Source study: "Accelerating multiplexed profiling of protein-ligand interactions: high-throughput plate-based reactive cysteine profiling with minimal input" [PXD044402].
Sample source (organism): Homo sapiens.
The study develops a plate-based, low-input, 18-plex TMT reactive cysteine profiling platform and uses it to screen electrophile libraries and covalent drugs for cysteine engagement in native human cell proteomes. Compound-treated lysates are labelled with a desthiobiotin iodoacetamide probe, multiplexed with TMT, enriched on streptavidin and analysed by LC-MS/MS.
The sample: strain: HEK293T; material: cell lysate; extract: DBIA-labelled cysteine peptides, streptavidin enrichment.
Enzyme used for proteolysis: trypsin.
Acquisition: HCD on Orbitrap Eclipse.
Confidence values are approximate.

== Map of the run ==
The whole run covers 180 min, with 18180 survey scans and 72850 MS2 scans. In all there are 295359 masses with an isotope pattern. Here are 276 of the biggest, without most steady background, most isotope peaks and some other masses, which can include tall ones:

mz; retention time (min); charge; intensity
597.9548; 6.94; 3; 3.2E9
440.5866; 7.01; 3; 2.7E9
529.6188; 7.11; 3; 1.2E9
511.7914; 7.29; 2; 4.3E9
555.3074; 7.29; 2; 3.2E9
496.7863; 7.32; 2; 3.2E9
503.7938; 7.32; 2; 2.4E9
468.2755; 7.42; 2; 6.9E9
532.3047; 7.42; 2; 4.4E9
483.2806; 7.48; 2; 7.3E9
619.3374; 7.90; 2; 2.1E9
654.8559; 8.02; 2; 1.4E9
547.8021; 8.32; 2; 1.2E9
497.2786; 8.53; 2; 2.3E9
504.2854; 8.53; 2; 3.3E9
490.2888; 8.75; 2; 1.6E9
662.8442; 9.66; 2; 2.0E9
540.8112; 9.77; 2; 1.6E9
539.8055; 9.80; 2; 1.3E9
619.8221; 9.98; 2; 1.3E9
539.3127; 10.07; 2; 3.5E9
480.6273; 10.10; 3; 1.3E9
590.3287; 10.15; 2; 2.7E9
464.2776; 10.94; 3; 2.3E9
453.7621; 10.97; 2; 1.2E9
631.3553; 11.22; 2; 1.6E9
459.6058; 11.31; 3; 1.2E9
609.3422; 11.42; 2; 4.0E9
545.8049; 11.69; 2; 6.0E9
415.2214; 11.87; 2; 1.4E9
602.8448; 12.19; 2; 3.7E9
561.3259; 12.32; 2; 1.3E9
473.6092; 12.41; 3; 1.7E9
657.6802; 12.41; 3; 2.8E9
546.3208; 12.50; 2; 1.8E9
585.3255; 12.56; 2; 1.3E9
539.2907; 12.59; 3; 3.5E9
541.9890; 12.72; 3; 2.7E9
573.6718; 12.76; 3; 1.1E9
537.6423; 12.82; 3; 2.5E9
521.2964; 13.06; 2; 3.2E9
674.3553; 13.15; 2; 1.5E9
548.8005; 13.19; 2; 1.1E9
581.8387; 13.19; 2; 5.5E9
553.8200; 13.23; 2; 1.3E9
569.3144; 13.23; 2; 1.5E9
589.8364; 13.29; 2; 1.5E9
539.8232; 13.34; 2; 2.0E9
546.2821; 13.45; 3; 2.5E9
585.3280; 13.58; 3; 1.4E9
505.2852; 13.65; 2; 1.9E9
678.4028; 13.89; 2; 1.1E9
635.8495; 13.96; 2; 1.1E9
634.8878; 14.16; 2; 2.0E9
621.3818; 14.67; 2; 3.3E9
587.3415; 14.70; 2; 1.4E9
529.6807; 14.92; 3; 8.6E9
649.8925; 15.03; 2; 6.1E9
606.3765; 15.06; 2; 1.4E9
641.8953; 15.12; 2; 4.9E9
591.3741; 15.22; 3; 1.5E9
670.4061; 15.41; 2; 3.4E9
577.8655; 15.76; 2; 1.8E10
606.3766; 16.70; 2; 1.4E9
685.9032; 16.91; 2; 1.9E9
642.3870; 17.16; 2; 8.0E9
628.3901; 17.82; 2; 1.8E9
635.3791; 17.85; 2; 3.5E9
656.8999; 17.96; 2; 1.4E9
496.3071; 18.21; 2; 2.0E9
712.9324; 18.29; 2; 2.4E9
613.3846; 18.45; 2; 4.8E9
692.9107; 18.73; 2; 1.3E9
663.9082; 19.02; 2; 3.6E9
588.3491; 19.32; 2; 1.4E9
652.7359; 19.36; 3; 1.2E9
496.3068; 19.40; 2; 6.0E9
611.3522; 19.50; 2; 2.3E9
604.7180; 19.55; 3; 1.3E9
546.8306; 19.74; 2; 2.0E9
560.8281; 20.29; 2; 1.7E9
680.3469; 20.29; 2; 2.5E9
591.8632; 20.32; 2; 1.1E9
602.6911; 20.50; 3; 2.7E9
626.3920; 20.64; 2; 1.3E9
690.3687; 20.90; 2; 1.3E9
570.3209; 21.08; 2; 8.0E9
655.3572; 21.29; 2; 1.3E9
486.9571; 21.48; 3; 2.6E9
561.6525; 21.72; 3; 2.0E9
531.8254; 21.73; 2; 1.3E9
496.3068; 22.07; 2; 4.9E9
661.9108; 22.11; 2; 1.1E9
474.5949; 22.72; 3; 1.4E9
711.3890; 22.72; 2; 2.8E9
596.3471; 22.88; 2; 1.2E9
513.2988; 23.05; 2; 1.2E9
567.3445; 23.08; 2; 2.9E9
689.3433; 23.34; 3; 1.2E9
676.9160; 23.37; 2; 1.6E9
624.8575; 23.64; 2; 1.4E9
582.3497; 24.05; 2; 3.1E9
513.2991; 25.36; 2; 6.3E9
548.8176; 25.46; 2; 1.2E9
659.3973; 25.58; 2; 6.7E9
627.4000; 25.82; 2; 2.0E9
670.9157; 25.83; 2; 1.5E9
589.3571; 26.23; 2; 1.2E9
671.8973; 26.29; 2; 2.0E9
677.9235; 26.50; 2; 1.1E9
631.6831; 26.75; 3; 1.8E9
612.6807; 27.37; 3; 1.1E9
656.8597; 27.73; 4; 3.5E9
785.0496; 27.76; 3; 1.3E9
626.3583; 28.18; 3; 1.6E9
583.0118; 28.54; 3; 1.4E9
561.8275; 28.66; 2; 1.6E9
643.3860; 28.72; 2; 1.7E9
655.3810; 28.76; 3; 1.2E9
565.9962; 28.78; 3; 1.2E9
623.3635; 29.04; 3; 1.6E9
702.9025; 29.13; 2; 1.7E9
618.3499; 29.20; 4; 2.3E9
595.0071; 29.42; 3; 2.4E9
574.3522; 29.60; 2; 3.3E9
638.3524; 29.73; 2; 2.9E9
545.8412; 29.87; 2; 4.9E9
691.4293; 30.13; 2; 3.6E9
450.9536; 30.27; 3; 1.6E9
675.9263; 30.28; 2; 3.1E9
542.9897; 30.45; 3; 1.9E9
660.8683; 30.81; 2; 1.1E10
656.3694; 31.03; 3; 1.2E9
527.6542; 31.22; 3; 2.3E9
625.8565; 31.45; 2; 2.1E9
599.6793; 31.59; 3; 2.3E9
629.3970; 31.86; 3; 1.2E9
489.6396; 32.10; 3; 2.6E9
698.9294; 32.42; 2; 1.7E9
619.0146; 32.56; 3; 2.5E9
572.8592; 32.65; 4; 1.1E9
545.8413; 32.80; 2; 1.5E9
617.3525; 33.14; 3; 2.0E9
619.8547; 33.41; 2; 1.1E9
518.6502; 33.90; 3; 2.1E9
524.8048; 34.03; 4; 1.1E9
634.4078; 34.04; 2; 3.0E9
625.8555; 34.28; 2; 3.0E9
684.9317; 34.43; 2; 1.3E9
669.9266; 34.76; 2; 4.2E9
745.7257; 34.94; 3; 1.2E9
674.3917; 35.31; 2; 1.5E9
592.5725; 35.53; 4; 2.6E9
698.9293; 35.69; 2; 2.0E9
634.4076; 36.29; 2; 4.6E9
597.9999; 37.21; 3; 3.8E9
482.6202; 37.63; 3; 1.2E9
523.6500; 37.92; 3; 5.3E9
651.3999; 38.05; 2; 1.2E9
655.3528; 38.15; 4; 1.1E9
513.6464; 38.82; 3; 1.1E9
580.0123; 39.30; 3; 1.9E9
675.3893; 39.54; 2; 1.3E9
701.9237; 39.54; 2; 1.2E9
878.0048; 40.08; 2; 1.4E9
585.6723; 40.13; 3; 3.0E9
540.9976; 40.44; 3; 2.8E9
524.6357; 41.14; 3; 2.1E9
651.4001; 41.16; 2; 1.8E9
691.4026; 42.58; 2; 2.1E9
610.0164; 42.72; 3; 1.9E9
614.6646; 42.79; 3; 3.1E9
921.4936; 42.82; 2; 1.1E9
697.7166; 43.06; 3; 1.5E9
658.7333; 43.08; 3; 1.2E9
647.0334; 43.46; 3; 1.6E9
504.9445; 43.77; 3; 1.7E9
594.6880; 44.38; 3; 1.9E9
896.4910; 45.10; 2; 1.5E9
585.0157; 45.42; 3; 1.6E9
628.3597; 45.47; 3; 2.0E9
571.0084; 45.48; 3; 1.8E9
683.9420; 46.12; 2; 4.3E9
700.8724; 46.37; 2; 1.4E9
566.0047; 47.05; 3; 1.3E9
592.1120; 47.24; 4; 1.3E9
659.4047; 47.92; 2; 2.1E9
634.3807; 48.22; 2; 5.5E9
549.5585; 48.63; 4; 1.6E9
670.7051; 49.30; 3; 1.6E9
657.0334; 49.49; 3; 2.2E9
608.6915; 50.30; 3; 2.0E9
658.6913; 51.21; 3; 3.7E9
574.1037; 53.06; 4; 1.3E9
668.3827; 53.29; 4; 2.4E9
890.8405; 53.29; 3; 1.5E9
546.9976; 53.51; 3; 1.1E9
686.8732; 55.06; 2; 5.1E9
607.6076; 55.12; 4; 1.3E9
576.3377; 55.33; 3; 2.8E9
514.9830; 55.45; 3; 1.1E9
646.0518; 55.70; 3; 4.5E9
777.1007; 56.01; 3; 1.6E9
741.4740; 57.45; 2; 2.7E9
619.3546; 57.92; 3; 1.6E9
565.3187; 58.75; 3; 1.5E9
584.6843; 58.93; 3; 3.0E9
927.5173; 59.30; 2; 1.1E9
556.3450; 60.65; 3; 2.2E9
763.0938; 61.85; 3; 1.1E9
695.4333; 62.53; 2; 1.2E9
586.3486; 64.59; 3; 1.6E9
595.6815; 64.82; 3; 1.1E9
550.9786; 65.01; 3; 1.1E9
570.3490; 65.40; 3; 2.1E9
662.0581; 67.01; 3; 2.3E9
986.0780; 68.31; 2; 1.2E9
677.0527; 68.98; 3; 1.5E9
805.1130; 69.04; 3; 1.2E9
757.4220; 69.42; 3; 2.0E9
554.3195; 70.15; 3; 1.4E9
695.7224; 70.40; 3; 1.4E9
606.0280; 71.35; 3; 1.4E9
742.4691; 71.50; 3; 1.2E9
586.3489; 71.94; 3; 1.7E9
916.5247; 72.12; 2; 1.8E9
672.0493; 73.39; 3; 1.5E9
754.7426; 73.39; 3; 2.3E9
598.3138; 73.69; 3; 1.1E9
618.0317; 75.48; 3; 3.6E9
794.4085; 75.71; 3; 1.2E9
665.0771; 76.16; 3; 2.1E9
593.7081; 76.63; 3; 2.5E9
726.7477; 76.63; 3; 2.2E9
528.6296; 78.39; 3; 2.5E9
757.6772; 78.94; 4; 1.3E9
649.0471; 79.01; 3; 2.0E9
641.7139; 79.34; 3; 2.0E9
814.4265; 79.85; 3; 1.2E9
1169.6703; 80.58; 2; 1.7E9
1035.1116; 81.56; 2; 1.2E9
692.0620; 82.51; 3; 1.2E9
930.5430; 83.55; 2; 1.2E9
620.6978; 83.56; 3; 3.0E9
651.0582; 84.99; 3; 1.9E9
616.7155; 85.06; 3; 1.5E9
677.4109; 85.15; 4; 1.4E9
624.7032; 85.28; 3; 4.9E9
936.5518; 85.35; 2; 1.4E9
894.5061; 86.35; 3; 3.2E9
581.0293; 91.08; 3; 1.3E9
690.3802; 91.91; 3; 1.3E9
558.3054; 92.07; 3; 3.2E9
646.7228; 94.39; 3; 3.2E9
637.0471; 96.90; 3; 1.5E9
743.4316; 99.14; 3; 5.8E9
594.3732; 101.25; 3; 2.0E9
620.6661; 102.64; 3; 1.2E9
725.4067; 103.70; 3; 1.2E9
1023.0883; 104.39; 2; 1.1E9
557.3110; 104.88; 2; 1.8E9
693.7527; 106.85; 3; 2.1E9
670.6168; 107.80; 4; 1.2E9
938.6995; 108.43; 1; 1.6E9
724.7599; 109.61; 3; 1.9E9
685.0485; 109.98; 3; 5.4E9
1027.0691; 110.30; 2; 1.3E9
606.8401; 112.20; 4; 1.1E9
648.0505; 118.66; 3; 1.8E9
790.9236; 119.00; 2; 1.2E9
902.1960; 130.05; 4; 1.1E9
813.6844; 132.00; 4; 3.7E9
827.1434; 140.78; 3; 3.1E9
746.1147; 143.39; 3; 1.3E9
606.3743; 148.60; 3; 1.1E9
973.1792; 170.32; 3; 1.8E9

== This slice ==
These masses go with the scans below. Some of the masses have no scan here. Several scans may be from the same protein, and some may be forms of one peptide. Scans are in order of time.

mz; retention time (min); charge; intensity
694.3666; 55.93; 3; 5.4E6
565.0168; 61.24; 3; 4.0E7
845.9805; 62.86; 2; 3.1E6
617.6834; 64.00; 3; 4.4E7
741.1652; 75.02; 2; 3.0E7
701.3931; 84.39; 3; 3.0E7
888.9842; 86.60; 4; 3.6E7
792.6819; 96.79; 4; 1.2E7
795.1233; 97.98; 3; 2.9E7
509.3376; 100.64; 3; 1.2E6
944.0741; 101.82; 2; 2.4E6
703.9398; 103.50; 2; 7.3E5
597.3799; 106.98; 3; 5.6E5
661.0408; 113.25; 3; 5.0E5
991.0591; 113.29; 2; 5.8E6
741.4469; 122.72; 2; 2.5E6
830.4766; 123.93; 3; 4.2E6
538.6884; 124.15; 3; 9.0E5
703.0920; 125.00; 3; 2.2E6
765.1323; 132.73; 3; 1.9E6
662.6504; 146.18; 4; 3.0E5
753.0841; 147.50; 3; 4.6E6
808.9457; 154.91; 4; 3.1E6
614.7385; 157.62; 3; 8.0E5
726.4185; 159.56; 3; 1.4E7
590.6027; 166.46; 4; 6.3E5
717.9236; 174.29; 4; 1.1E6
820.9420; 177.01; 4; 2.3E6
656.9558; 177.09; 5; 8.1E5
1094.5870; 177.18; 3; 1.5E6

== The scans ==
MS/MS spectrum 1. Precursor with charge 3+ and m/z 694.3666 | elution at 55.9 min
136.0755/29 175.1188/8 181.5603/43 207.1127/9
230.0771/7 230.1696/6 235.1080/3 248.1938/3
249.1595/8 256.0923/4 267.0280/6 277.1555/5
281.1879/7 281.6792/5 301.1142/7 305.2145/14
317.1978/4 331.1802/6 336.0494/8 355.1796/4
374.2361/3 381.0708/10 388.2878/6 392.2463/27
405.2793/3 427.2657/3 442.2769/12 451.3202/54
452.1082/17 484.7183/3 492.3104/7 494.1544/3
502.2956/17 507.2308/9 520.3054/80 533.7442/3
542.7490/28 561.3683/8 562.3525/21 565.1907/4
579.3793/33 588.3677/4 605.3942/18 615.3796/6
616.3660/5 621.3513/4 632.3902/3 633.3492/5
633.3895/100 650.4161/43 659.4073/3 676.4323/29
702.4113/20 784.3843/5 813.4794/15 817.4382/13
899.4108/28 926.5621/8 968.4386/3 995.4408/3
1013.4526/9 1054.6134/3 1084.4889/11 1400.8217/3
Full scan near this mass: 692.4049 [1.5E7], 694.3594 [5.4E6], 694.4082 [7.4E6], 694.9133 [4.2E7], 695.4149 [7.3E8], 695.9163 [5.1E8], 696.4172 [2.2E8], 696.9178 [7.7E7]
Best hit: (+304.21)-SQIC(+47.98)DNAALYAQK(+304.21)
ID confidence: highly likely, 90%
Also possible: none found
Peak annotations: b3+ (633.39); b2+ (520.31); y1+ (451.32); y3+ (650.42); y2+ (579.38); Imm-Y (136.08); b5+ (899.41); b1+ (392.25); y2-NH3+ (562.35); a3+ (605.39); internal-C(+47.98)DNA (452.11); b2-H2O+ (502.30); y4+ (813.48); whole tag (305.21); b7+ (1084.49); internal-C(+47.98)DN (381.07); internal-YA-CO (207.11); b6+ (1013.45); internal-LY-CO (249.16); y2-H2O+ (561.37); y5+ (926.56); internal-DN (230.08); a2+ (492.31); internal-DNA (301.11); b3-H2O+ (615.38); internal-C(+47.98)D (267.03); y2-NH3++ (281.68); internal-LY (277.16); b4+ (784.38); b3-NH3+ (616.37); y3-NH3++ (317.20); internal-YA (235.11); internal-IC(+47.98)DN (494.15); b6-H2O+ (995.44)

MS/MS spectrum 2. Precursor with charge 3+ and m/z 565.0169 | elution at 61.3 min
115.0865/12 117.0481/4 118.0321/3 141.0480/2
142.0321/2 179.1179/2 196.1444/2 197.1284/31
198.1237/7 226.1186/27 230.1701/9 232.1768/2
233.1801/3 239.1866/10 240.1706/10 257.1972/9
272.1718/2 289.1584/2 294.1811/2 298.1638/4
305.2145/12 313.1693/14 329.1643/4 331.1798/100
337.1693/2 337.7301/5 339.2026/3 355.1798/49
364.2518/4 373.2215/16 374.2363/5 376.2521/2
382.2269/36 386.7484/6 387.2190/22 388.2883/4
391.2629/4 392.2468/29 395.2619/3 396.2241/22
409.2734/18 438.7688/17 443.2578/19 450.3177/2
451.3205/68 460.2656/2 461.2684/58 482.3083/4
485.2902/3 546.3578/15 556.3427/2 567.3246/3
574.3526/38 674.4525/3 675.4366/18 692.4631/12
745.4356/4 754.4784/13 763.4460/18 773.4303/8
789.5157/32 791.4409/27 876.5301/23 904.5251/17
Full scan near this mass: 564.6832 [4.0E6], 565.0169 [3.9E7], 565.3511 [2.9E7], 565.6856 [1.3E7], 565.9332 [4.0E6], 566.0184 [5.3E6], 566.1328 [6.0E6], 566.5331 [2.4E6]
Best hit: none found

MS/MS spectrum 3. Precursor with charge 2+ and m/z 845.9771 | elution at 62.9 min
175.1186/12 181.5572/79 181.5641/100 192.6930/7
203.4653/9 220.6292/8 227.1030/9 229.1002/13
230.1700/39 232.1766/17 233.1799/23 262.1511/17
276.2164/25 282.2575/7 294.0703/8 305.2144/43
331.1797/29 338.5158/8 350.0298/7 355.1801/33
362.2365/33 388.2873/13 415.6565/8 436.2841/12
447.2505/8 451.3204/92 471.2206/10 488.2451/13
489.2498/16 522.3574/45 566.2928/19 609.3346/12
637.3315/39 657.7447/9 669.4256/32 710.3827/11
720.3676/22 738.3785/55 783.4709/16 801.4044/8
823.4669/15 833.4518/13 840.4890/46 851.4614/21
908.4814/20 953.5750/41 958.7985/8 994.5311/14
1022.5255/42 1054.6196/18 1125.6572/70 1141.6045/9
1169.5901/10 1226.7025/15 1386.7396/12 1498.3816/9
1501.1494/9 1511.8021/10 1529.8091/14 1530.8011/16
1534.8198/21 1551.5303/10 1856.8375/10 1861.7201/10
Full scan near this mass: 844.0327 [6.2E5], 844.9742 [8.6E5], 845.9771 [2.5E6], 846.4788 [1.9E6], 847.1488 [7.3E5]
Best hit: (+304.21)-GCTATLGNFAK(+304.21)
ID confidence: almost certain, 99%
Also possible: none found
Peak annotations: y1+ (451.32); y8+ (1125.66); b5+ (738.38); y5+ (840.49); y2+ (522.36); whole tag (305.21); b8+ (1022.53); y6+ (953.58); b4+ (637.33); b1+ (362.24); y3+ (669.43); b5-H2O+ (720.37); b6+ (851.46); b7+ (908.48); b3+ (566.29); y7+ (1054.62); y4+ (783.47); y5-NH3+ (823.47); y9+ (1226.70); a8+ (994.53); b6-H2O+ (833.45); a4+ (609.33); a5+ (710.38); b9+ (1169.59); a9+ (1141.60)

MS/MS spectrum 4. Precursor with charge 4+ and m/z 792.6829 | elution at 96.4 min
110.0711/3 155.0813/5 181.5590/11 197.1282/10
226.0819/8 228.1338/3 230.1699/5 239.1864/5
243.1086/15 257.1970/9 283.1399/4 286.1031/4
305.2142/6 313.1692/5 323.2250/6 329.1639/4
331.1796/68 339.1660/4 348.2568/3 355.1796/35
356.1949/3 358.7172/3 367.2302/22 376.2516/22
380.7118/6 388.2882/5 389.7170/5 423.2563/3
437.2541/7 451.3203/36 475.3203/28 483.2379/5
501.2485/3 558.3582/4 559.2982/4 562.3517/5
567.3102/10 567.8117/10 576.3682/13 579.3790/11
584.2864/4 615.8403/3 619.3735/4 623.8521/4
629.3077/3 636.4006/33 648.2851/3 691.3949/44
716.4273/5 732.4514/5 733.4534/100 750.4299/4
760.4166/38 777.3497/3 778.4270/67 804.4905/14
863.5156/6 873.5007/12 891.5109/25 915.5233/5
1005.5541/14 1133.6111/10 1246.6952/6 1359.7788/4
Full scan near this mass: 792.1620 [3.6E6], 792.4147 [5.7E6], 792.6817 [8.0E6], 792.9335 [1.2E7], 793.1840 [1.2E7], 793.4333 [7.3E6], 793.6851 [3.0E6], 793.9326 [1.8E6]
Best hit: (+304.21)-AASTAPSSTSTPAASSAGLIYIDPSNLRR isolated at M+1
ID confidence: about even, 40%
Also possible: (+304.21)-LTGLVPRQPGAM(+15.99)GVDSRTSC(+57.02)SPQK(+304.21) isolated at M+1, less likely, 15%
More than one peptide fits the precursor and some of the fragments.
Peak annotations, assuming the first: b1+ (376.25); y9+ (1133.61); y9++ isotope (567.81); y9++ (567.31); whole tag (305.21); y10+ (1246.70); y11+ (1359.78); y10++ (623.85); a1+ (348.26)

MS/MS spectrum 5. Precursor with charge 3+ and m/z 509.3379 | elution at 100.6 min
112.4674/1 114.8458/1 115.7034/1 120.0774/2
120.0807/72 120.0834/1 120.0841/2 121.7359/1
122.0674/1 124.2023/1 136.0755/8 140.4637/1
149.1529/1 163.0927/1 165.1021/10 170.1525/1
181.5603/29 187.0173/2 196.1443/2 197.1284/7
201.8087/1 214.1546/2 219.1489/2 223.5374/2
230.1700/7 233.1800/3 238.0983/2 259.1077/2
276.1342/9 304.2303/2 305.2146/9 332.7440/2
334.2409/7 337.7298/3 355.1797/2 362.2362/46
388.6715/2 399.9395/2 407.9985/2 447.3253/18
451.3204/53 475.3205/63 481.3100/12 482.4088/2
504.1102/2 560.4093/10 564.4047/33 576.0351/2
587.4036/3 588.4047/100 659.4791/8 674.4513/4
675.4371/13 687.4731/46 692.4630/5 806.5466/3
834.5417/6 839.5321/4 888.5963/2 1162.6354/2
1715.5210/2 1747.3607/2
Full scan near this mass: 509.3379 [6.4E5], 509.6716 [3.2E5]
Best hit: (+304.21)-GILVFQLK(+304.21)
ID confidence: almost certain, 99%
Also possible: none found
Peak annotations: b3+ (588.40); Imm-F (120.08); b2+ (475.32); y1+ (451.32); b4+ (687.47); b1+ (362.24); y2+ (564.40); a2+ (447.33); y3-NH3+ (675.44); a3+ (560.41); whole tag (305.21); internal-FQ (276.13); a4+ (659.48); a1+ (334.24); b5+ (834.54); y3+ (692.46); y4+ (839.53); y3-H2O+ (674.45); a5+ (806.55)

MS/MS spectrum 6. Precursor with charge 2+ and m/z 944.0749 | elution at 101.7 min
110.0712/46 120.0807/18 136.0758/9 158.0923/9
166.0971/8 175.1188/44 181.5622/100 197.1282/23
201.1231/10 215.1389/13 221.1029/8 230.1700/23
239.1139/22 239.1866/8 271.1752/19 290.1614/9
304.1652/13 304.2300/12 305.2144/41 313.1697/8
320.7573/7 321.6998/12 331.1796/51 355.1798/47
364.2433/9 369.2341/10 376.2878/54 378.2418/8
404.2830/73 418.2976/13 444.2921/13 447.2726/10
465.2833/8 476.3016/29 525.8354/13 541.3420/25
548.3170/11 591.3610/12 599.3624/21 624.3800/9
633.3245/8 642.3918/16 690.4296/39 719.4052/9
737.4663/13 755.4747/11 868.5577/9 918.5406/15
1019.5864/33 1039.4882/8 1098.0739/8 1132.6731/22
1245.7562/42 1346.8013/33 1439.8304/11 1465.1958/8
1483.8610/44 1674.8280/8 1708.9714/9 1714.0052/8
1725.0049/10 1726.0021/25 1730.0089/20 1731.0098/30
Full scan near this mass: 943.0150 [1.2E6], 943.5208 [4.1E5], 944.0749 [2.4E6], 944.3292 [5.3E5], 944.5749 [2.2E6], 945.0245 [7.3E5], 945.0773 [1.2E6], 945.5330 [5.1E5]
Best hit: (+304.21)-VHTLLTVEVFGVIR
ID confidence: almost certain, 99%
Also possible: none found
Peak annotations: b1+ (404.28); a1+ (376.29); Imm-H (110.07); y13+ (1483.86); y1+ (175.12); y11+ (1245.76); whole tag (305.21); y6+ (690.43); y12+ (1346.80); y9+ (1019.59); b2+ (541.34); internal-TL-H2O (197.13); internal-HT (239.11); y10+ (1132.67); b8++ (599.36); y2-NH3+ (271.18); Imm-F (120.08); b3+ (642.39); y8+ (918.54); b7-H2O++ (525.84); b4-H2O+ (737.47); internal-VFG (304.17); y4+ (444.29); internal-TL (215.14); y5+ (591.36); b4+ (755.47); internal-TV (201.12); y1-NH3+ (158.09); b5+ (868.56); b3-H2O+ (624.38); internal-HTLL (465.28); internal-HT-H2O (221.10)

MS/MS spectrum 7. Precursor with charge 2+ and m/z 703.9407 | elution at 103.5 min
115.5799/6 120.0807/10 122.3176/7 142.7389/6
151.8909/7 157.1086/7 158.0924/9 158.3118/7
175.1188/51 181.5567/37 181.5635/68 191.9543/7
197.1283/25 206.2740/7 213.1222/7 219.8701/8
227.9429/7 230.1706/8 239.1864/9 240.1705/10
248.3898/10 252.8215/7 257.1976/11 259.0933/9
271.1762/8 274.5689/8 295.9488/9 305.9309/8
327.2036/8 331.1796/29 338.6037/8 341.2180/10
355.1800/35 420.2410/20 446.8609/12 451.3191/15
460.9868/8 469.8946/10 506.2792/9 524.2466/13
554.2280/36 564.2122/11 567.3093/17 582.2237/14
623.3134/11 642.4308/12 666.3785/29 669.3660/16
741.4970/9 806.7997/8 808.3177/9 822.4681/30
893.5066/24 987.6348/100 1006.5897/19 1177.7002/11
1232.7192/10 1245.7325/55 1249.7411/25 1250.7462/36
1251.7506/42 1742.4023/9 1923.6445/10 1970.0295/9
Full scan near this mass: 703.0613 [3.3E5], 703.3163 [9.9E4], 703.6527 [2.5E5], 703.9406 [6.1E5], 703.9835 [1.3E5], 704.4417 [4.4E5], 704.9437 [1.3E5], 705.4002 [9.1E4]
Best hit: (+304.21)-DFVVGALILR
ID confidence: almost certain, 99%
Also possible: none found
Peak annotations: y9+ (987.63); y1+ (175.12); b5+ (822.47); b3+ (666.38); b6+ (893.51); b1+ (420.24); b7+ (1006.59); b2+ (567.31); y6+ (642.43); Imm-F (120.08); internal-VGAL (341.22); y1-NH3+ (158.09); y7+ (741.50); y2-NH3+ (271.18); internal-VVGA (327.20); y1-H2O+ (157.11)

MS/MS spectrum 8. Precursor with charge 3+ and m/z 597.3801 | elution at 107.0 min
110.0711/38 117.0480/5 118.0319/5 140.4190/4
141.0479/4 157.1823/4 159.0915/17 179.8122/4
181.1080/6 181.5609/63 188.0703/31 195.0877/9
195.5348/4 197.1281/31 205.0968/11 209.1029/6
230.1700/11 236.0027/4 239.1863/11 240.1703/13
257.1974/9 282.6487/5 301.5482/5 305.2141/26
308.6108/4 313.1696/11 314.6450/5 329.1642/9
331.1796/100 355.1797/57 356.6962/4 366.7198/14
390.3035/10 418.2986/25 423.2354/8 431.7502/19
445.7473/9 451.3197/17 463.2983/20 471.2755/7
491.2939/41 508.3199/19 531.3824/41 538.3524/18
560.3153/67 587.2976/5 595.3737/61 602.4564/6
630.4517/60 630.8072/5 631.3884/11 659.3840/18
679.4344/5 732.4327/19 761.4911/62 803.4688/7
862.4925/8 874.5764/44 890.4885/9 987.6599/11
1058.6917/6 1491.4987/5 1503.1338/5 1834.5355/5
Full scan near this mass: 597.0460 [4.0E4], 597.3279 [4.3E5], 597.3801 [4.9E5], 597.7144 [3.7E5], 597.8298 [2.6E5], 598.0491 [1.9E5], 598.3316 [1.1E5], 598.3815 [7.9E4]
Best hit: (+304.21)-LLVMLLAHGSK(+304.21)
ID confidence: almost certain, 99%
Also possible: none found
Peak annotations: b4+ (761.49); y3+ (595.37); b3+ (630.45); b5+ (874.58); b2+ (531.38); Imm-H (110.07); whole tag (305.21); b1+ (418.30); y4+ (732.43); y2+ (538.35); y1+ (451.32); y4++ (366.72); b6+ (987.66); a1+ (390.30); y5+ (803.47); a3+ (602.46); b7+ (1058.69)

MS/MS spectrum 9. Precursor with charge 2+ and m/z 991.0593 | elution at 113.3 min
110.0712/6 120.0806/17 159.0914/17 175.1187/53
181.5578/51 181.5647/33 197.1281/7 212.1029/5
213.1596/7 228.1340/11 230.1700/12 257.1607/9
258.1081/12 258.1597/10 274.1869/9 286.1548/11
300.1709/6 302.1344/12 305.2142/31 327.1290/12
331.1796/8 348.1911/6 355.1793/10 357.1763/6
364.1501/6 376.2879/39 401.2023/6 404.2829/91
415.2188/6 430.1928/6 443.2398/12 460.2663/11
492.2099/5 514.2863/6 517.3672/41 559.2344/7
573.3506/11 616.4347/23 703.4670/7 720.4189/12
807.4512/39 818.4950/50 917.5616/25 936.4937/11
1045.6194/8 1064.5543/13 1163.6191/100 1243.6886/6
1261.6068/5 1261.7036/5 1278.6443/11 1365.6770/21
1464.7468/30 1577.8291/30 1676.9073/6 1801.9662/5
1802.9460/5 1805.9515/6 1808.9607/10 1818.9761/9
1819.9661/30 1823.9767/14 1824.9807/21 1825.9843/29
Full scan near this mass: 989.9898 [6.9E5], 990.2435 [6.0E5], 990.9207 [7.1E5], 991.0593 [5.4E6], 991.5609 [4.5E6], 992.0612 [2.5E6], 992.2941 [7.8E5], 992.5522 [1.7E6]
Best hit: (+304.21)-VIVSDVQESFIWVR
ID confidence: almost certain, 99%
Also possible: none found
Peak annotations: y9+ (1163.62); b1+ (404.28); y1+ (175.12); b5+ (818.50); b2+ (517.37); y6+ (807.45); a1+ (376.29); whole tag (305.21); y12+ (1464.75); y13+ (1577.83); b6+ (917.56); b3+ (616.43); y11+ (1365.68); Imm-F (120.08); Imm-W (159.09); y8+ (1064.55); y5+ (720.42); y3-NH3+ (443.24); internal-VSD (302.13); internal-QE (258.11); y4+ (573.35); y10+ (1278.64); y3+ (460.27); y7+ (936.49); internal-WV (286.15); internal-VQ (228.13); internal-WV-CO (258.16); y2-NH3+ (257.16); y2+ (274.19); b7+ (1045.62); b4+ (703.47); internal-IV (213.16); internal-VSDV (401.20); internal-VQE (357.18); internal-SDVQ (430.19); internal-IW (300.17); internal-SFI (348.19); internal-IVSD (415.22); internal-ESF (364.15); b9-H2O+ (1243.69); b9+ (1261.70); internal-QESF (492.21)

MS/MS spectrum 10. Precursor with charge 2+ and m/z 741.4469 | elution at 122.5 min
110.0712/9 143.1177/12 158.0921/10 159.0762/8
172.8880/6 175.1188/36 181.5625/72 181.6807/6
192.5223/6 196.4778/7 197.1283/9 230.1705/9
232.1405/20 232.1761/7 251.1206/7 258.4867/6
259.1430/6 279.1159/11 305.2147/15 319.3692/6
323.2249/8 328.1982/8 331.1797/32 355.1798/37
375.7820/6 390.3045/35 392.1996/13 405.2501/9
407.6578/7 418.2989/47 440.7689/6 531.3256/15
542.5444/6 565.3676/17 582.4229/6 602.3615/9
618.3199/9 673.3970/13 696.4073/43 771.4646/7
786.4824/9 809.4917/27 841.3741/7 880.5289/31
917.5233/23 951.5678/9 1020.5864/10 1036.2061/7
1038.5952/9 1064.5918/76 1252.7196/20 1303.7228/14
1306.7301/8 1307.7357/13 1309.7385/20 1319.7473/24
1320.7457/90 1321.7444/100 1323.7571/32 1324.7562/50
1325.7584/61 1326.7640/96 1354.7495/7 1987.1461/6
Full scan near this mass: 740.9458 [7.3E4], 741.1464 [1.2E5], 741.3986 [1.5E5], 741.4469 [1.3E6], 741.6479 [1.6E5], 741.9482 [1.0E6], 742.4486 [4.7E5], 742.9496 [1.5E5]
Best hit: (+304.21)-IFMLAASVGIR
ID confidence: almost certain, 99%
Also possible: none found
Peak annotations: y10+ (1064.59); b1+ (418.30); b3+ (696.41); y1+ (175.12); a1+ (390.30); b5+ (880.53); b4+ (809.49); y9+ (917.52); b2+ (565.37); whole tag (305.21); y5+ (531.33); y7+ (673.40); internal-FML (392.20); y1-NH3+ (158.09); b7-H2O+ (1020.59); y6+ (602.36); y8+ (786.48); b6+ (951.57); b7+ (1038.60); y3-NH3+ (328.20)

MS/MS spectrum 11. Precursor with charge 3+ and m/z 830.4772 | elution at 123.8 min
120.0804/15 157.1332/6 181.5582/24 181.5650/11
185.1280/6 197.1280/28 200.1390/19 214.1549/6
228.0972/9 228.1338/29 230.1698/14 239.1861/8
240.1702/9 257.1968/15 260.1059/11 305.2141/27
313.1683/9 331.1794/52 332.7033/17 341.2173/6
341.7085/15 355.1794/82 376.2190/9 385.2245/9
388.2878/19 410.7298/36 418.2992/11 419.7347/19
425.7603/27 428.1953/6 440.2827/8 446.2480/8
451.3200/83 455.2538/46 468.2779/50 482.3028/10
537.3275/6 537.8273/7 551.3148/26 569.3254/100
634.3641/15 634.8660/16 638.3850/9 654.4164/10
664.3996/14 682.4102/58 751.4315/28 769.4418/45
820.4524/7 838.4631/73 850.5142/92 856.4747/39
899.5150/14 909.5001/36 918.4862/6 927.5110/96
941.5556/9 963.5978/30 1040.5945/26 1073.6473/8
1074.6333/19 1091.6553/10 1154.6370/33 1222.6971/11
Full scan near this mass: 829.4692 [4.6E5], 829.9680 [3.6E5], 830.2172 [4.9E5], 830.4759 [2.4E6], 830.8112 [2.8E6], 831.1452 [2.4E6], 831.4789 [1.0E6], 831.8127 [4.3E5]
Best hit: (+304.21)-LQEYAK(+304.21)NPSVNWK(+304.21)
ID confidence: more likely than not, 80%
Also possible: none found
Peak annotations: y4+ (850.51); y1+ (451.32); b4+ (838.46); b5+ (909.50); y3+ (751.43); whole tag (305.21); y4++ (425.76); y10-NH3++ (899.52); b1+ (418.30); y3++ (376.22); b9++ (820.45)

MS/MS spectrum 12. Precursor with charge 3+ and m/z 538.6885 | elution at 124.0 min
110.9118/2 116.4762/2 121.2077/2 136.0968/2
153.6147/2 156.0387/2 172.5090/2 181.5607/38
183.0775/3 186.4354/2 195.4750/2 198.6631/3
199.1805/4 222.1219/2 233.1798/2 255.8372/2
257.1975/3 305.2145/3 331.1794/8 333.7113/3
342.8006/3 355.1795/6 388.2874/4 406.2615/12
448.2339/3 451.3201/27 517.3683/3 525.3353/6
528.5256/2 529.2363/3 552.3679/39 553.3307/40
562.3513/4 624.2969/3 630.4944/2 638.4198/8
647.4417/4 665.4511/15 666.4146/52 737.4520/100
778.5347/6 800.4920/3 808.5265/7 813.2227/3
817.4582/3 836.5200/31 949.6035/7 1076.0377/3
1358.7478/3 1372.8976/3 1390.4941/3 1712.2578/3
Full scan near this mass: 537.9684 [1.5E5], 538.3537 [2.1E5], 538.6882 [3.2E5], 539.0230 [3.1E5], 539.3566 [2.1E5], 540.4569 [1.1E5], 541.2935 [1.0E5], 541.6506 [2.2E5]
Best hit: (+304.21)-TFIAVLLTK(+304.21)
ID confidence: almost certain, 99%
Also possible: none found
Peak annotations: b4+ (737.45); b3+ (666.41); b2+ (553.33); y2+ (552.37); b5+ (836.52); y1+ (451.32); y3+ (665.45); b1+ (406.26); a3+ (638.42); a5+ (808.53); b6+ (949.60); a2+ (525.34); y4+ (778.53); y3-H2O+ (647.44); whole tag (305.21)

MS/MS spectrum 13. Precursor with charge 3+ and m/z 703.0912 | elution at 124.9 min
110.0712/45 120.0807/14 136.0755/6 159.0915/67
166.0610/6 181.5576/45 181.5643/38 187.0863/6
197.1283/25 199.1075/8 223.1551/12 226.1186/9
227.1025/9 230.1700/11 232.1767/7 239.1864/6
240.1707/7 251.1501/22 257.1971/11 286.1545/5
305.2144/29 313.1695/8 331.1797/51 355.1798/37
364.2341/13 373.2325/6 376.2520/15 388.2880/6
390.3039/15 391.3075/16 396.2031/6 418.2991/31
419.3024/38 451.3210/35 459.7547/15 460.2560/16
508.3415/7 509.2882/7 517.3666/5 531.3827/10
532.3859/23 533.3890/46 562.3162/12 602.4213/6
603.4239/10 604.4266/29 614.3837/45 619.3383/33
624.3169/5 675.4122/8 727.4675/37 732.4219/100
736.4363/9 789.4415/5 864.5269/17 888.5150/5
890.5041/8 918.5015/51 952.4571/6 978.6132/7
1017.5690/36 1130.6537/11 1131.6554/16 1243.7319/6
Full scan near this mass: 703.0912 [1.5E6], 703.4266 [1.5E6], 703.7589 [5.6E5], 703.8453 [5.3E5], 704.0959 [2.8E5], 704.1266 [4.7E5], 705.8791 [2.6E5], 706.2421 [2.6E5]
Best hit: (+304.21)-AGEGLWVILHLYK(+304.21)
ID confidence: almost certain, 99%
Also possible: none found
Peak annotations: b5+ (732.42); Imm-W (159.09); b6+ (918.50); Imm-H (110.07); y2+ (614.38); y3+ (727.47); b7+ (1017.57); y1+ (451.32); b4+ (619.34); whole tag (305.21); internal-LH (251.15); y4+ (864.53); b8+ isotope (1131.66); b1+ (376.25); y3++ (364.23); internal-LH-CO (223.16); b3+ (562.32); b8+ (1130.65); a6+ (890.50); Imm-Y (136.08); b9+ (1243.73); internal-WV (286.15)

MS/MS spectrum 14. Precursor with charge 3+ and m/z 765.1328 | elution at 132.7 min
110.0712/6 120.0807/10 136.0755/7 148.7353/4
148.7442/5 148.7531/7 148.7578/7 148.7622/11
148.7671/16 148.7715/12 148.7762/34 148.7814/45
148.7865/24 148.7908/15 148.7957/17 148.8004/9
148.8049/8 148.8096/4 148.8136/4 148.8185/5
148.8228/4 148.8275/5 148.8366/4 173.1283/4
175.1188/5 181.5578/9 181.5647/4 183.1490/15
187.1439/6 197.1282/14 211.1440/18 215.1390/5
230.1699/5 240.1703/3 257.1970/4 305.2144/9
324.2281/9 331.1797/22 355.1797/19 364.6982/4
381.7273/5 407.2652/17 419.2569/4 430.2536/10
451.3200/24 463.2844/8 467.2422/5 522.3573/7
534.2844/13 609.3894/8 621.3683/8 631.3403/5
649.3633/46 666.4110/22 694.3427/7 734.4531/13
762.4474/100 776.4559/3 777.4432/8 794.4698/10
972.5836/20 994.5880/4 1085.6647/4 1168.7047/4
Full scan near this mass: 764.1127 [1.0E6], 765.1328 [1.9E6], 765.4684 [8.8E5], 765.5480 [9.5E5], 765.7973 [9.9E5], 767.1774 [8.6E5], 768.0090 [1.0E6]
Best hit: (+304.21)-GTWIPILTITVQGSAK(+304.21)
ID confidence: almost certain, 99%
Also possible: none found
Peak annotations: b4+ (762.45); b3+ (649.36); y1+ (451.32); y4+ (666.41); b6+ (972.58); a4+ (734.45); y5+ (794.47); internal-IPI (324.23); whole tag (305.21); y3+ (609.39); a3+ (621.37); b2+ (463.28); y5-NH3+ (777.44); y2+ (522.36); b7+ (1085.66); y7+ (994.59); b8-H2O+ (1168.70); y5-H2O+ (776.46)

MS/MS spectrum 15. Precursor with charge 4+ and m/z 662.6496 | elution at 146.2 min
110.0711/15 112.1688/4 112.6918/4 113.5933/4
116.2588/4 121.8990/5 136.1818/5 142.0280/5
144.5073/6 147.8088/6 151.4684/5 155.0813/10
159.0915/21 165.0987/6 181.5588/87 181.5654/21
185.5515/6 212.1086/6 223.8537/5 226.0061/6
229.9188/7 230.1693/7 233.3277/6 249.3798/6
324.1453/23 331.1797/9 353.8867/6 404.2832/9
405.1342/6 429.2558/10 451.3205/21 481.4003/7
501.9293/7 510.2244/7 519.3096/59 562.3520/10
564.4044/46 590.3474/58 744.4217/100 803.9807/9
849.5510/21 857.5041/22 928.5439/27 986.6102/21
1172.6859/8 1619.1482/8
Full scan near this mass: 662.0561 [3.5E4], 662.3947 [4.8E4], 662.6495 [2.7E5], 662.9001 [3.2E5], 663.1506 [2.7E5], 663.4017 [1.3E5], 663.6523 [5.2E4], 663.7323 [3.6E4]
Best hit: (+304.21)-VDAPGLALLALHWHWVLK(+304.21)
ID confidence: almost certain, 99%
Also possible: none found
Peak annotations: b5+ (744.42); b2+ (519.31); b3+ (590.35); y2+ (564.40); b7+ (928.54); internal-HW (324.15); b6+ (857.50); Imm-W (159.09); y1+ (451.32); y5+ (986.61); y4+ (849.55); Imm-H (110.07); internal-PG (155.08); a3+ (562.35); y10++ (803.98); b1+ (404.28); y6+ (1172.69); internal-WHW (510.22)

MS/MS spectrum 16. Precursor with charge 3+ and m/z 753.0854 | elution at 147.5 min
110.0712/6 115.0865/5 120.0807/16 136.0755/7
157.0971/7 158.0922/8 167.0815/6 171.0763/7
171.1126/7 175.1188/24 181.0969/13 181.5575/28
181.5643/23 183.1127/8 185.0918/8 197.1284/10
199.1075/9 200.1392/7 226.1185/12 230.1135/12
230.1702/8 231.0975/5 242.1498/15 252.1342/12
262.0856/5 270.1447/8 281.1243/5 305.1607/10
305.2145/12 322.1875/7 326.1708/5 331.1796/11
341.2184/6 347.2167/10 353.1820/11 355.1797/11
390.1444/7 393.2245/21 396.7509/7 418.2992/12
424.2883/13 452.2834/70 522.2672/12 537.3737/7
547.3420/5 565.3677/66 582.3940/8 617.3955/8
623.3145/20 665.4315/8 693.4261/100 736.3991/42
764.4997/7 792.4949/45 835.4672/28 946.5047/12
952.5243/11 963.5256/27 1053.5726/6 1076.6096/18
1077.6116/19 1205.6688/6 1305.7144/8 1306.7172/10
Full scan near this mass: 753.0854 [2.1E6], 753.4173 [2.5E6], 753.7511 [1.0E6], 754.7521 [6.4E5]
Best hit: (+304.21)-FIQVC(+57.02)TQLQVLTEAFR
ID confidence: almost certain, 99%
Also possible: none found
Peak annotations: b3+ (693.43); b1+ (452.28); b2+ (565.37); b4+ (792.49); y6+ (736.40); y7+ (835.47); y8+ (963.53); y1+ (175.12); y3+ (393.22); y5+ (623.31); y9+ isotope (1077.61); y9+ (1076.61); Imm-F (120.08); internal-IQ (242.15); a1+ (424.29); whole tag (305.21); y8-NH3+ (946.50); internal-TQ (230.11); y4+ (522.27); b5+ (952.52); y2-NH3+ (305.16); y11+ isotope (1306.72); y1-NH3+ (158.09); y11+ (1305.71); a3+ (665.43); internal-C(+57.02)TQ (390.14); y2+ (322.19); a4+ (764.50); a2+ (537.37); internal-IQV (341.22); b6+ (1053.57); internal-TE (231.10); internal-C(+57.02)T (262.09)

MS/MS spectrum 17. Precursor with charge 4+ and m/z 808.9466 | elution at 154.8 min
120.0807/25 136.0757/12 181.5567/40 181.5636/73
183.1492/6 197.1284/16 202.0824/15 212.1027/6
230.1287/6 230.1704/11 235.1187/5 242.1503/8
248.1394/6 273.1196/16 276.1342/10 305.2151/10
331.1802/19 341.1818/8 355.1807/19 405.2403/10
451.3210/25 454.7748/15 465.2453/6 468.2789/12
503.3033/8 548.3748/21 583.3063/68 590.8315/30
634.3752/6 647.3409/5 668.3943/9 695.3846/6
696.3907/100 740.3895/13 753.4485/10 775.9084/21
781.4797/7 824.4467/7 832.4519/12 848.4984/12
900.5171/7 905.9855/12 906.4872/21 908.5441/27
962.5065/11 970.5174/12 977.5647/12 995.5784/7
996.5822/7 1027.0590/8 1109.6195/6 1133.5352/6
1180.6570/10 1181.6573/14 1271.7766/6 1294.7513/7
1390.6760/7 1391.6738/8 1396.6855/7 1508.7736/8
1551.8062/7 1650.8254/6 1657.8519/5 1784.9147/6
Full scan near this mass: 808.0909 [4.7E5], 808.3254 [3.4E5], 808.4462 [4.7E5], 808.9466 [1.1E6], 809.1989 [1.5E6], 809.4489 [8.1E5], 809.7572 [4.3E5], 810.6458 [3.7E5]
Best hit: (+304.21)-YDLLVSNAIQFLASVC(+57.02)ERPHYK(+304.21) isolated at M+1
ID confidence: highly likely, 95%
Also possible: none found
Peak annotations: b3+ (696.39); b2+ (583.31); b5+ (908.54); y1+ (451.32); Imm-F (120.08); y10++ (775.91); y12++ isotope (906.49); internal-SNA (273.12); internal-SN (202.08); b8+ isotope (1181.66); y9++ (740.39); Imm-Y (136.08); y11++ (832.45); y12++ (905.99); b1+ (468.28); y4+ (848.50); b6-H2O+ (977.56); b8+ (1180.66); whole tag (305.22); internal-QF (276.13); a3+ (668.39); internal-IQ (242.15); b6+ isotope (996.58); b6+ (995.58); internal-QF-CO (248.14); b7+ (1109.62); y7++ (647.34); internal-PH (235.12)

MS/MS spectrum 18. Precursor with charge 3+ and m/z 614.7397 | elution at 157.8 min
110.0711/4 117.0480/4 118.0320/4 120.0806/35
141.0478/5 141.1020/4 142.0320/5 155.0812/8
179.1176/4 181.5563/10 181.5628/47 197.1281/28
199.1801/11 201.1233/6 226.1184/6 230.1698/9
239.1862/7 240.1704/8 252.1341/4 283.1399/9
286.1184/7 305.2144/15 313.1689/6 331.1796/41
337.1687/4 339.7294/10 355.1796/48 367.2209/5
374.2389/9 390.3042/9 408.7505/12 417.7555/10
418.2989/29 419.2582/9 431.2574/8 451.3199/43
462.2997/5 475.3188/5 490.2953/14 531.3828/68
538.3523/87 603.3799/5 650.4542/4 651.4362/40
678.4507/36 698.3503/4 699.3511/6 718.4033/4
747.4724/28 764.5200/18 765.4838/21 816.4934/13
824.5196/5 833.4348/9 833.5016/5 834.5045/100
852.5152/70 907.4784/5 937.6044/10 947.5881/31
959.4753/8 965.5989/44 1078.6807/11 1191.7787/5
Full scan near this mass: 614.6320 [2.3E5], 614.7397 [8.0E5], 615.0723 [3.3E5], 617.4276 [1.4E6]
Best hit: (+304.21)-ILFSSLILISK(+304.21)
ID confidence: almost certain, 99%
Also possible: none found
Peak annotations: b5-H2O+ (834.50); y2+ (538.35); b5+ (852.52); b2+ (531.38); b6+ (965.60); y1+ (451.32); y3+ (651.44); b3+ (678.45); Imm-F (120.08); b6-H2O+ (947.59); b1+ (418.30); b4-H2O+ (747.47); b4+ (765.48); y4+ (764.52); whole tag (305.21); b7+ (1078.68); a6+ (937.60); a1+ (390.30); internal-SL (201.12); a5+ (824.52); a3+ (650.45)

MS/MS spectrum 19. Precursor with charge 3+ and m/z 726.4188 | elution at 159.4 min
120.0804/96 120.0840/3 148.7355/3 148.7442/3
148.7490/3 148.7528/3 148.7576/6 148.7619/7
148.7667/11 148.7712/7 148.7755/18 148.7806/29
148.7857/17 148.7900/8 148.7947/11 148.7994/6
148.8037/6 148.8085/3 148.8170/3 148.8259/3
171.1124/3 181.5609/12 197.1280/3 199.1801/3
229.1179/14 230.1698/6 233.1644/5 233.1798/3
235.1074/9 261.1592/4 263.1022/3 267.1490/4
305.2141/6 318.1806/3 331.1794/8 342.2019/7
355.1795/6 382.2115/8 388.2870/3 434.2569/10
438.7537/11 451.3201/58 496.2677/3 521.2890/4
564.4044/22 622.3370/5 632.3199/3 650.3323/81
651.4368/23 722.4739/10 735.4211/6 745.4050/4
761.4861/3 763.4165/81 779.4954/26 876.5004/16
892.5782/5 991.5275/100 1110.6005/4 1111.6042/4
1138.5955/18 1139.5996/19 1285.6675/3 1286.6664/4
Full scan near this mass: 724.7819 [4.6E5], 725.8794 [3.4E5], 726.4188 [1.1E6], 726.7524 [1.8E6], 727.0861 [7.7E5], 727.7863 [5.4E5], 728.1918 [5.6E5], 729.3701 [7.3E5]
Best hit: (+304.21)-ESEIIDFFLGASLK(+304.21)
ID confidence: almost certain, 99%
Also possible: none found
Peak annotations: b6+ (991.53); Imm-F (120.08); b3+ (650.33); b4+ (763.42); y1+ (451.32); y5+ (779.50); y3+ (651.44); y2+ (564.40); b7+ isotope (1139.60); b7+ (1138.60); b5+ (876.50); internal-ID (229.12); b1+ (434.26); y4+ (722.47); internal-DF-CO (235.11); internal-IID (342.20); whole tag (305.21); a4+ (735.42); a3+ (622.34); y6+ (892.58); internal-FL-CO (233.16); b8+ isotope (1286.67); a7+ isotope (1111.60); a7+ (1110.60); b2+ (521.29); internal-FL (261.16); b4-H2O+ (745.41); b8+ (1285.67); internal-LG (171.11); y5-H2O+ (761.49); internal-FLG (318.18); internal-DF (263.10); b3-H2O+ (632.32)

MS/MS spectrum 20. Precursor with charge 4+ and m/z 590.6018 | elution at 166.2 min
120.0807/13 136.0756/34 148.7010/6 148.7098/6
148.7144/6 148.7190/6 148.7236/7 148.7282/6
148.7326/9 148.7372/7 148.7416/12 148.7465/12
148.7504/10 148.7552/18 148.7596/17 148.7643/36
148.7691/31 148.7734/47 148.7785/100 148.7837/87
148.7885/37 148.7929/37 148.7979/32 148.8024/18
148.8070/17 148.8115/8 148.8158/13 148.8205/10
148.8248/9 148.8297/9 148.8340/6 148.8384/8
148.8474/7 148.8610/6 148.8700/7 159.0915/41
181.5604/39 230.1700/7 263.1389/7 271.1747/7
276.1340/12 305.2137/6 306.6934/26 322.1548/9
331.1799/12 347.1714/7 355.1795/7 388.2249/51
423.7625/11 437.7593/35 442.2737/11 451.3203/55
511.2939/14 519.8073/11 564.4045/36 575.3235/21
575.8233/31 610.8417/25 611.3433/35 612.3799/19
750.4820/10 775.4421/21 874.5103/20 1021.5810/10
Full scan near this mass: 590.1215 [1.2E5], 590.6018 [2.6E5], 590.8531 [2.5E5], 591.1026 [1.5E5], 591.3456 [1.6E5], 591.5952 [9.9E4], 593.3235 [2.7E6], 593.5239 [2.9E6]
Best hit: (+304.21)-HVAYVFQALIYWIK(+304.21)
ID confidence: almost certain, 99%
Also possible: none found
Peak annotations: y1+ (451.32); b4++ (388.22); Imm-W (159.09); y2+ (564.40); b5++ (437.76); b8++ isotope (611.34); Imm-Y (136.08); b3++ (306.69); b8++ (610.84); b7++ (575.32); b4+ (775.44); b5+ (874.51); b3+ (612.38); b6++ (511.29); Imm-F (120.08); b1+ (442.27); b6+ (1021.58); y3+ (750.48); b2++ (271.17); internal-FQA (347.17); whole tag (305.21)

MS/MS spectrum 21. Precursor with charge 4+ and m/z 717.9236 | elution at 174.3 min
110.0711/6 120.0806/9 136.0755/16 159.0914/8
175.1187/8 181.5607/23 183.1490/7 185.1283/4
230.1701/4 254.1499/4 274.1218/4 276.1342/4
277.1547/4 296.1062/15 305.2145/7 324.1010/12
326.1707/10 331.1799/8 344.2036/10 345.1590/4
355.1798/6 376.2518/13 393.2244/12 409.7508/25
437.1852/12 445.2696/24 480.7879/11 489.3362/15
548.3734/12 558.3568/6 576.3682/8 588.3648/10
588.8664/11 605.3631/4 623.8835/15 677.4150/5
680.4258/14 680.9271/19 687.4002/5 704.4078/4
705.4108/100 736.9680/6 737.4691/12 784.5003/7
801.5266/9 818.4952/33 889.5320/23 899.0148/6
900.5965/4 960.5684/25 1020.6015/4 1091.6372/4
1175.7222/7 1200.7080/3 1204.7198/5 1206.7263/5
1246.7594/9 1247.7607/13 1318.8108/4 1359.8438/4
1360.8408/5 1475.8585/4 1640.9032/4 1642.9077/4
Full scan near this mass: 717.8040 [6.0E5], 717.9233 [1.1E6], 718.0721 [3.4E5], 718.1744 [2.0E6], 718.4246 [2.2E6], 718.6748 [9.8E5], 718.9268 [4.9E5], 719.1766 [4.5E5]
Best hit: (+304.21)-ALSELAALC(+57.02)YLIAFQVPRPK(+304.21)
ID confidence: almost certain, 99%
Also possible: none found
Peak annotations: b4+ (705.41); b5+ (818.50); b7+ (960.57); b6+ (889.53); y9++ isotope (680.93); Imm-Y (136.08); y8++ (623.88); internal-C(+57.02)Y-CO (296.11); b2+ (489.34); y9++ (680.43); b1+ (376.25); y8+ isotope (1247.76); y2+ (548.37); internal-C(+57.02)Y (324.10); internal-LC(+57.02)Y (437.19); y7++ isotope (588.87); y7++ (588.36); Imm-F (120.08); y8+ (1246.76); y4+ (801.53); b3+ (576.37); y4-NH3+ (784.50); y7+ (1175.72); whole tag (305.21); y10++ (736.97); b3-H2O+ (558.36); b4-H2O+ (687.40); y9+ isotope (1360.84); a4+ (677.42); internal-YL (277.15); internal-LC(+57.02) (274.12); internal-ALC(+57.02) (345.16); internal-LA (185.13); internal-FQ (276.13); y5+ (900.60); y9+ (1359.84)

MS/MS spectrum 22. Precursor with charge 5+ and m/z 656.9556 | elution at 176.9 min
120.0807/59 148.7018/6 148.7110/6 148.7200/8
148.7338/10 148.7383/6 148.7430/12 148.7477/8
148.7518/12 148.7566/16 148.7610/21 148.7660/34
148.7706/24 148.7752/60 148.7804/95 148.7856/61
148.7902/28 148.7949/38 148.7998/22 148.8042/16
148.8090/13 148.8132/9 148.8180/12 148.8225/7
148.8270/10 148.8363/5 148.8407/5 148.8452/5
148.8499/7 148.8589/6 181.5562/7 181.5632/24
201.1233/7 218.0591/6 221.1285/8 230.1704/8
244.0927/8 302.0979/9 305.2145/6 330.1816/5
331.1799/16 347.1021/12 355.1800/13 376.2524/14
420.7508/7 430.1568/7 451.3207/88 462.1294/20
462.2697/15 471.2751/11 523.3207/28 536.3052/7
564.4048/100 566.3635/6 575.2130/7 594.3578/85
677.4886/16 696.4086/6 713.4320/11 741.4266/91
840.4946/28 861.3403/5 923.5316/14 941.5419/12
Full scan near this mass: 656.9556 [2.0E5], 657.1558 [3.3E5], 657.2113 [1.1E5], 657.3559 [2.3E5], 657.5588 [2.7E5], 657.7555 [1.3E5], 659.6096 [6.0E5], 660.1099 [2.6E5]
Best hit: (+304.21)-AFAFVTFADDQIAQSLC(+57.02)GEDLIIK(+304.21)
ID confidence: highly likely, 90%
Also possible: none found
Peak annotations: y2+ (564.40); b4+ (741.43); y1+ (451.32); b3+ (594.36); Imm-F (120.08); b2+ (523.32); b5+ (840.49); internal-C(+57.02)GED (462.13); y3+ (677.49); b6-H2O+ (923.53); b1+ (376.25); b6+ (941.54); internal-C(+57.02)GE (347.10); a4+ (713.43); internal-ADD (302.10); internal-DQ (244.09); internal-ADDQ (430.16); internal-VT (201.12); internal-C(+57.02)G (218.06); a3+ (566.36); whole tag (305.21)

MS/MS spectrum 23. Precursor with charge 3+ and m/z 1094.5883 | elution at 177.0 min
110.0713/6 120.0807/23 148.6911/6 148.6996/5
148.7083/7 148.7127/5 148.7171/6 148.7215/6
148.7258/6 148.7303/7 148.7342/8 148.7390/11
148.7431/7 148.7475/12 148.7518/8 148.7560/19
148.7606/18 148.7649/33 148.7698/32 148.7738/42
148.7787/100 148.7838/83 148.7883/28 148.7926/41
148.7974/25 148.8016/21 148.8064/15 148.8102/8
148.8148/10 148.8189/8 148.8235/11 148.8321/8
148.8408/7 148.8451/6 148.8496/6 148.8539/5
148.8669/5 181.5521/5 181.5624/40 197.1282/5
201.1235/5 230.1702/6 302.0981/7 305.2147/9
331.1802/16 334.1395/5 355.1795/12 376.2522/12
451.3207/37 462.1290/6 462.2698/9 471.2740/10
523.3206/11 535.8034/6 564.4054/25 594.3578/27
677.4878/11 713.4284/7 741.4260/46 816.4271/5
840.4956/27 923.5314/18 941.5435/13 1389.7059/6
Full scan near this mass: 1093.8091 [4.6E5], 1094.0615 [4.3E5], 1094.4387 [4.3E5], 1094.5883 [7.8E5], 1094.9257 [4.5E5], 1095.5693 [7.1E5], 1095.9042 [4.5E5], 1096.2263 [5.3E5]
Best hit: (+304.21)-AFAFVTFADDQIAQSLC(+57.02)GEDLIIK(+304.21) isolated at M+1
ID confidence: highly likely, 85%
Also possible: none found
Peak annotations: b4+ (741.43); y1+ (451.32); b3+ (594.36); b5+ (840.50); y2+ (564.41); Imm-F (120.08); b6-H2O+ (923.53); b6+ (941.54); b1+ (376.25); b2+ (523.32); y3+ (677.49); whole tag (305.21); a4+ (713.43); internal-ADD (302.10); b10+ (1389.71); internal-C(+57.02)GED (462.13); internal-FAD (334.14)

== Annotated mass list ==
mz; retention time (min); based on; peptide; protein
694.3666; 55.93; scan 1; (+304.21)-SQIC(+47.98)DNAALYAQK(+304.21); CSE1L
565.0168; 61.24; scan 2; unassigned; -
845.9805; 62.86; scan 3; (+304.21)-GCTATLGNFAK(+304.21); RPS2
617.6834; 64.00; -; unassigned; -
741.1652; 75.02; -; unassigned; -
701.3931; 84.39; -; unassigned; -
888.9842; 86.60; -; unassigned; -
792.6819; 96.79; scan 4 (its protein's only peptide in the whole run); (+304.21)-AASTAPSSTSTPAASSAGLIYIDPSNLRR isolated at M+1 (only a guess); UBR5, if the peptide is right (rests on one peptide)
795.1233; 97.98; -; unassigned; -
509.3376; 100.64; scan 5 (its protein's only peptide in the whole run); (+304.21)-GILVFQLK(+304.21); AFDN (rests on one peptide)
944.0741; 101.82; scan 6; (+304.21)-VHTLLTVEVFGVIR; SF3B3
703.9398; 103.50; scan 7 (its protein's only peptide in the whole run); (+304.21)-DFVVGALILR; ZCCHC3 (rests on one peptide)
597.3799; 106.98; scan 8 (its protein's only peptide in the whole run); (+304.21)-LLVMLLAHGSK(+304.21); AGAP3 (rests on one peptide)
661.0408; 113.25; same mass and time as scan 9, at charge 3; (+304.21)-VIVSDVQESFIWVR; SF3B3
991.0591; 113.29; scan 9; (+304.21)-VIVSDVQESFIWVR; SF3B3
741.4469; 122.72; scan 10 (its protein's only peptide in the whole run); (+304.21)-IFMLAASVGIR; ZBTB10 (rests on one peptide)
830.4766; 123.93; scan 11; (+304.21)-LQEYAK(+304.21)NPSVNWK(+304.21) (uncertain); CSE1L, if the peptide is right
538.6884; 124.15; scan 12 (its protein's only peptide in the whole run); (+304.21)-TFIAVLLTK(+304.21); DICER1 (rests on one peptide)
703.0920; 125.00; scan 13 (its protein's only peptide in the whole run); (+304.21)-AGEGLWVILHLYK(+304.21); PDCL3 (rests on one peptide)
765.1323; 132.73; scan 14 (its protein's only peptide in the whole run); (+304.21)-GTWIPILTITVQGSAK(+304.21); MON2 (rests on one peptide)
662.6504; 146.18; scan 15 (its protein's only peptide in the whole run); (+304.21)-VDAPGLALLALHWHWVLK(+304.21); MDN1 (rests on one peptide)
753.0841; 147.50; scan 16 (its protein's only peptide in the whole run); (+304.21)-FIQVC(+57.02)TQLQVLTEAFR; PEF1 (rests on one peptide)
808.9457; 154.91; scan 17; (+304.21)-YDLLVSNAIQFLASVC(+57.02)ERPHYK(+304.21) isolated at M+1; CSE1L
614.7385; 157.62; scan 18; (+304.21)-ILFSSLILISK(+304.21); CSE1L
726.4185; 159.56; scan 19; (+304.21)-ESEIIDFFLGASLK(+304.21); RPS2
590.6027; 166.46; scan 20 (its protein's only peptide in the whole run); (+304.21)-HVAYVFQALIYWIK(+304.21); UBR5 (rests on one peptide)
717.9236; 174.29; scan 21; (+304.21)-ALSELAALC(+57.02)YLIAFQVPRPK(+304.21); RGPD3 (or a close relative)
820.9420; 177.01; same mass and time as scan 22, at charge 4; (+304.21)-AFAFVTFADDQIAQSLC(+57.02)GEDLIIK(+304.21); TARDBP
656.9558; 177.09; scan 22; (+304.21)-AFAFVTFADDQIAQSLC(+57.02)GEDLIIK(+304.21); TARDBP
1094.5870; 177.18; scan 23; (+304.21)-AFAFVTFADDQIAQSLC(+57.02)GEDLIIK(+304.21) isolated at M+1; TARDBP

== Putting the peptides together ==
- Scans 1, 17 and 18: 3 peptides of Exportin-2 (CSE1L, P55060). These scans cover residues 207-217, 269-281 and 310-331 of its 971 residues. Scan 11 may belong here too.
- Scans 3 and 19: 2 peptides of Small ribosomal subunit protein uS5 (RPS2, P15880). These scans cover residues 90-103 and 228-238 of its 293 residues.
- Scans 6 and 9: 2 peptides of Splicing factor 3B subunit 3 (SF3B3, Q15393). These scans cover residues 50-63 and 1000-1013 of its 1217 residues.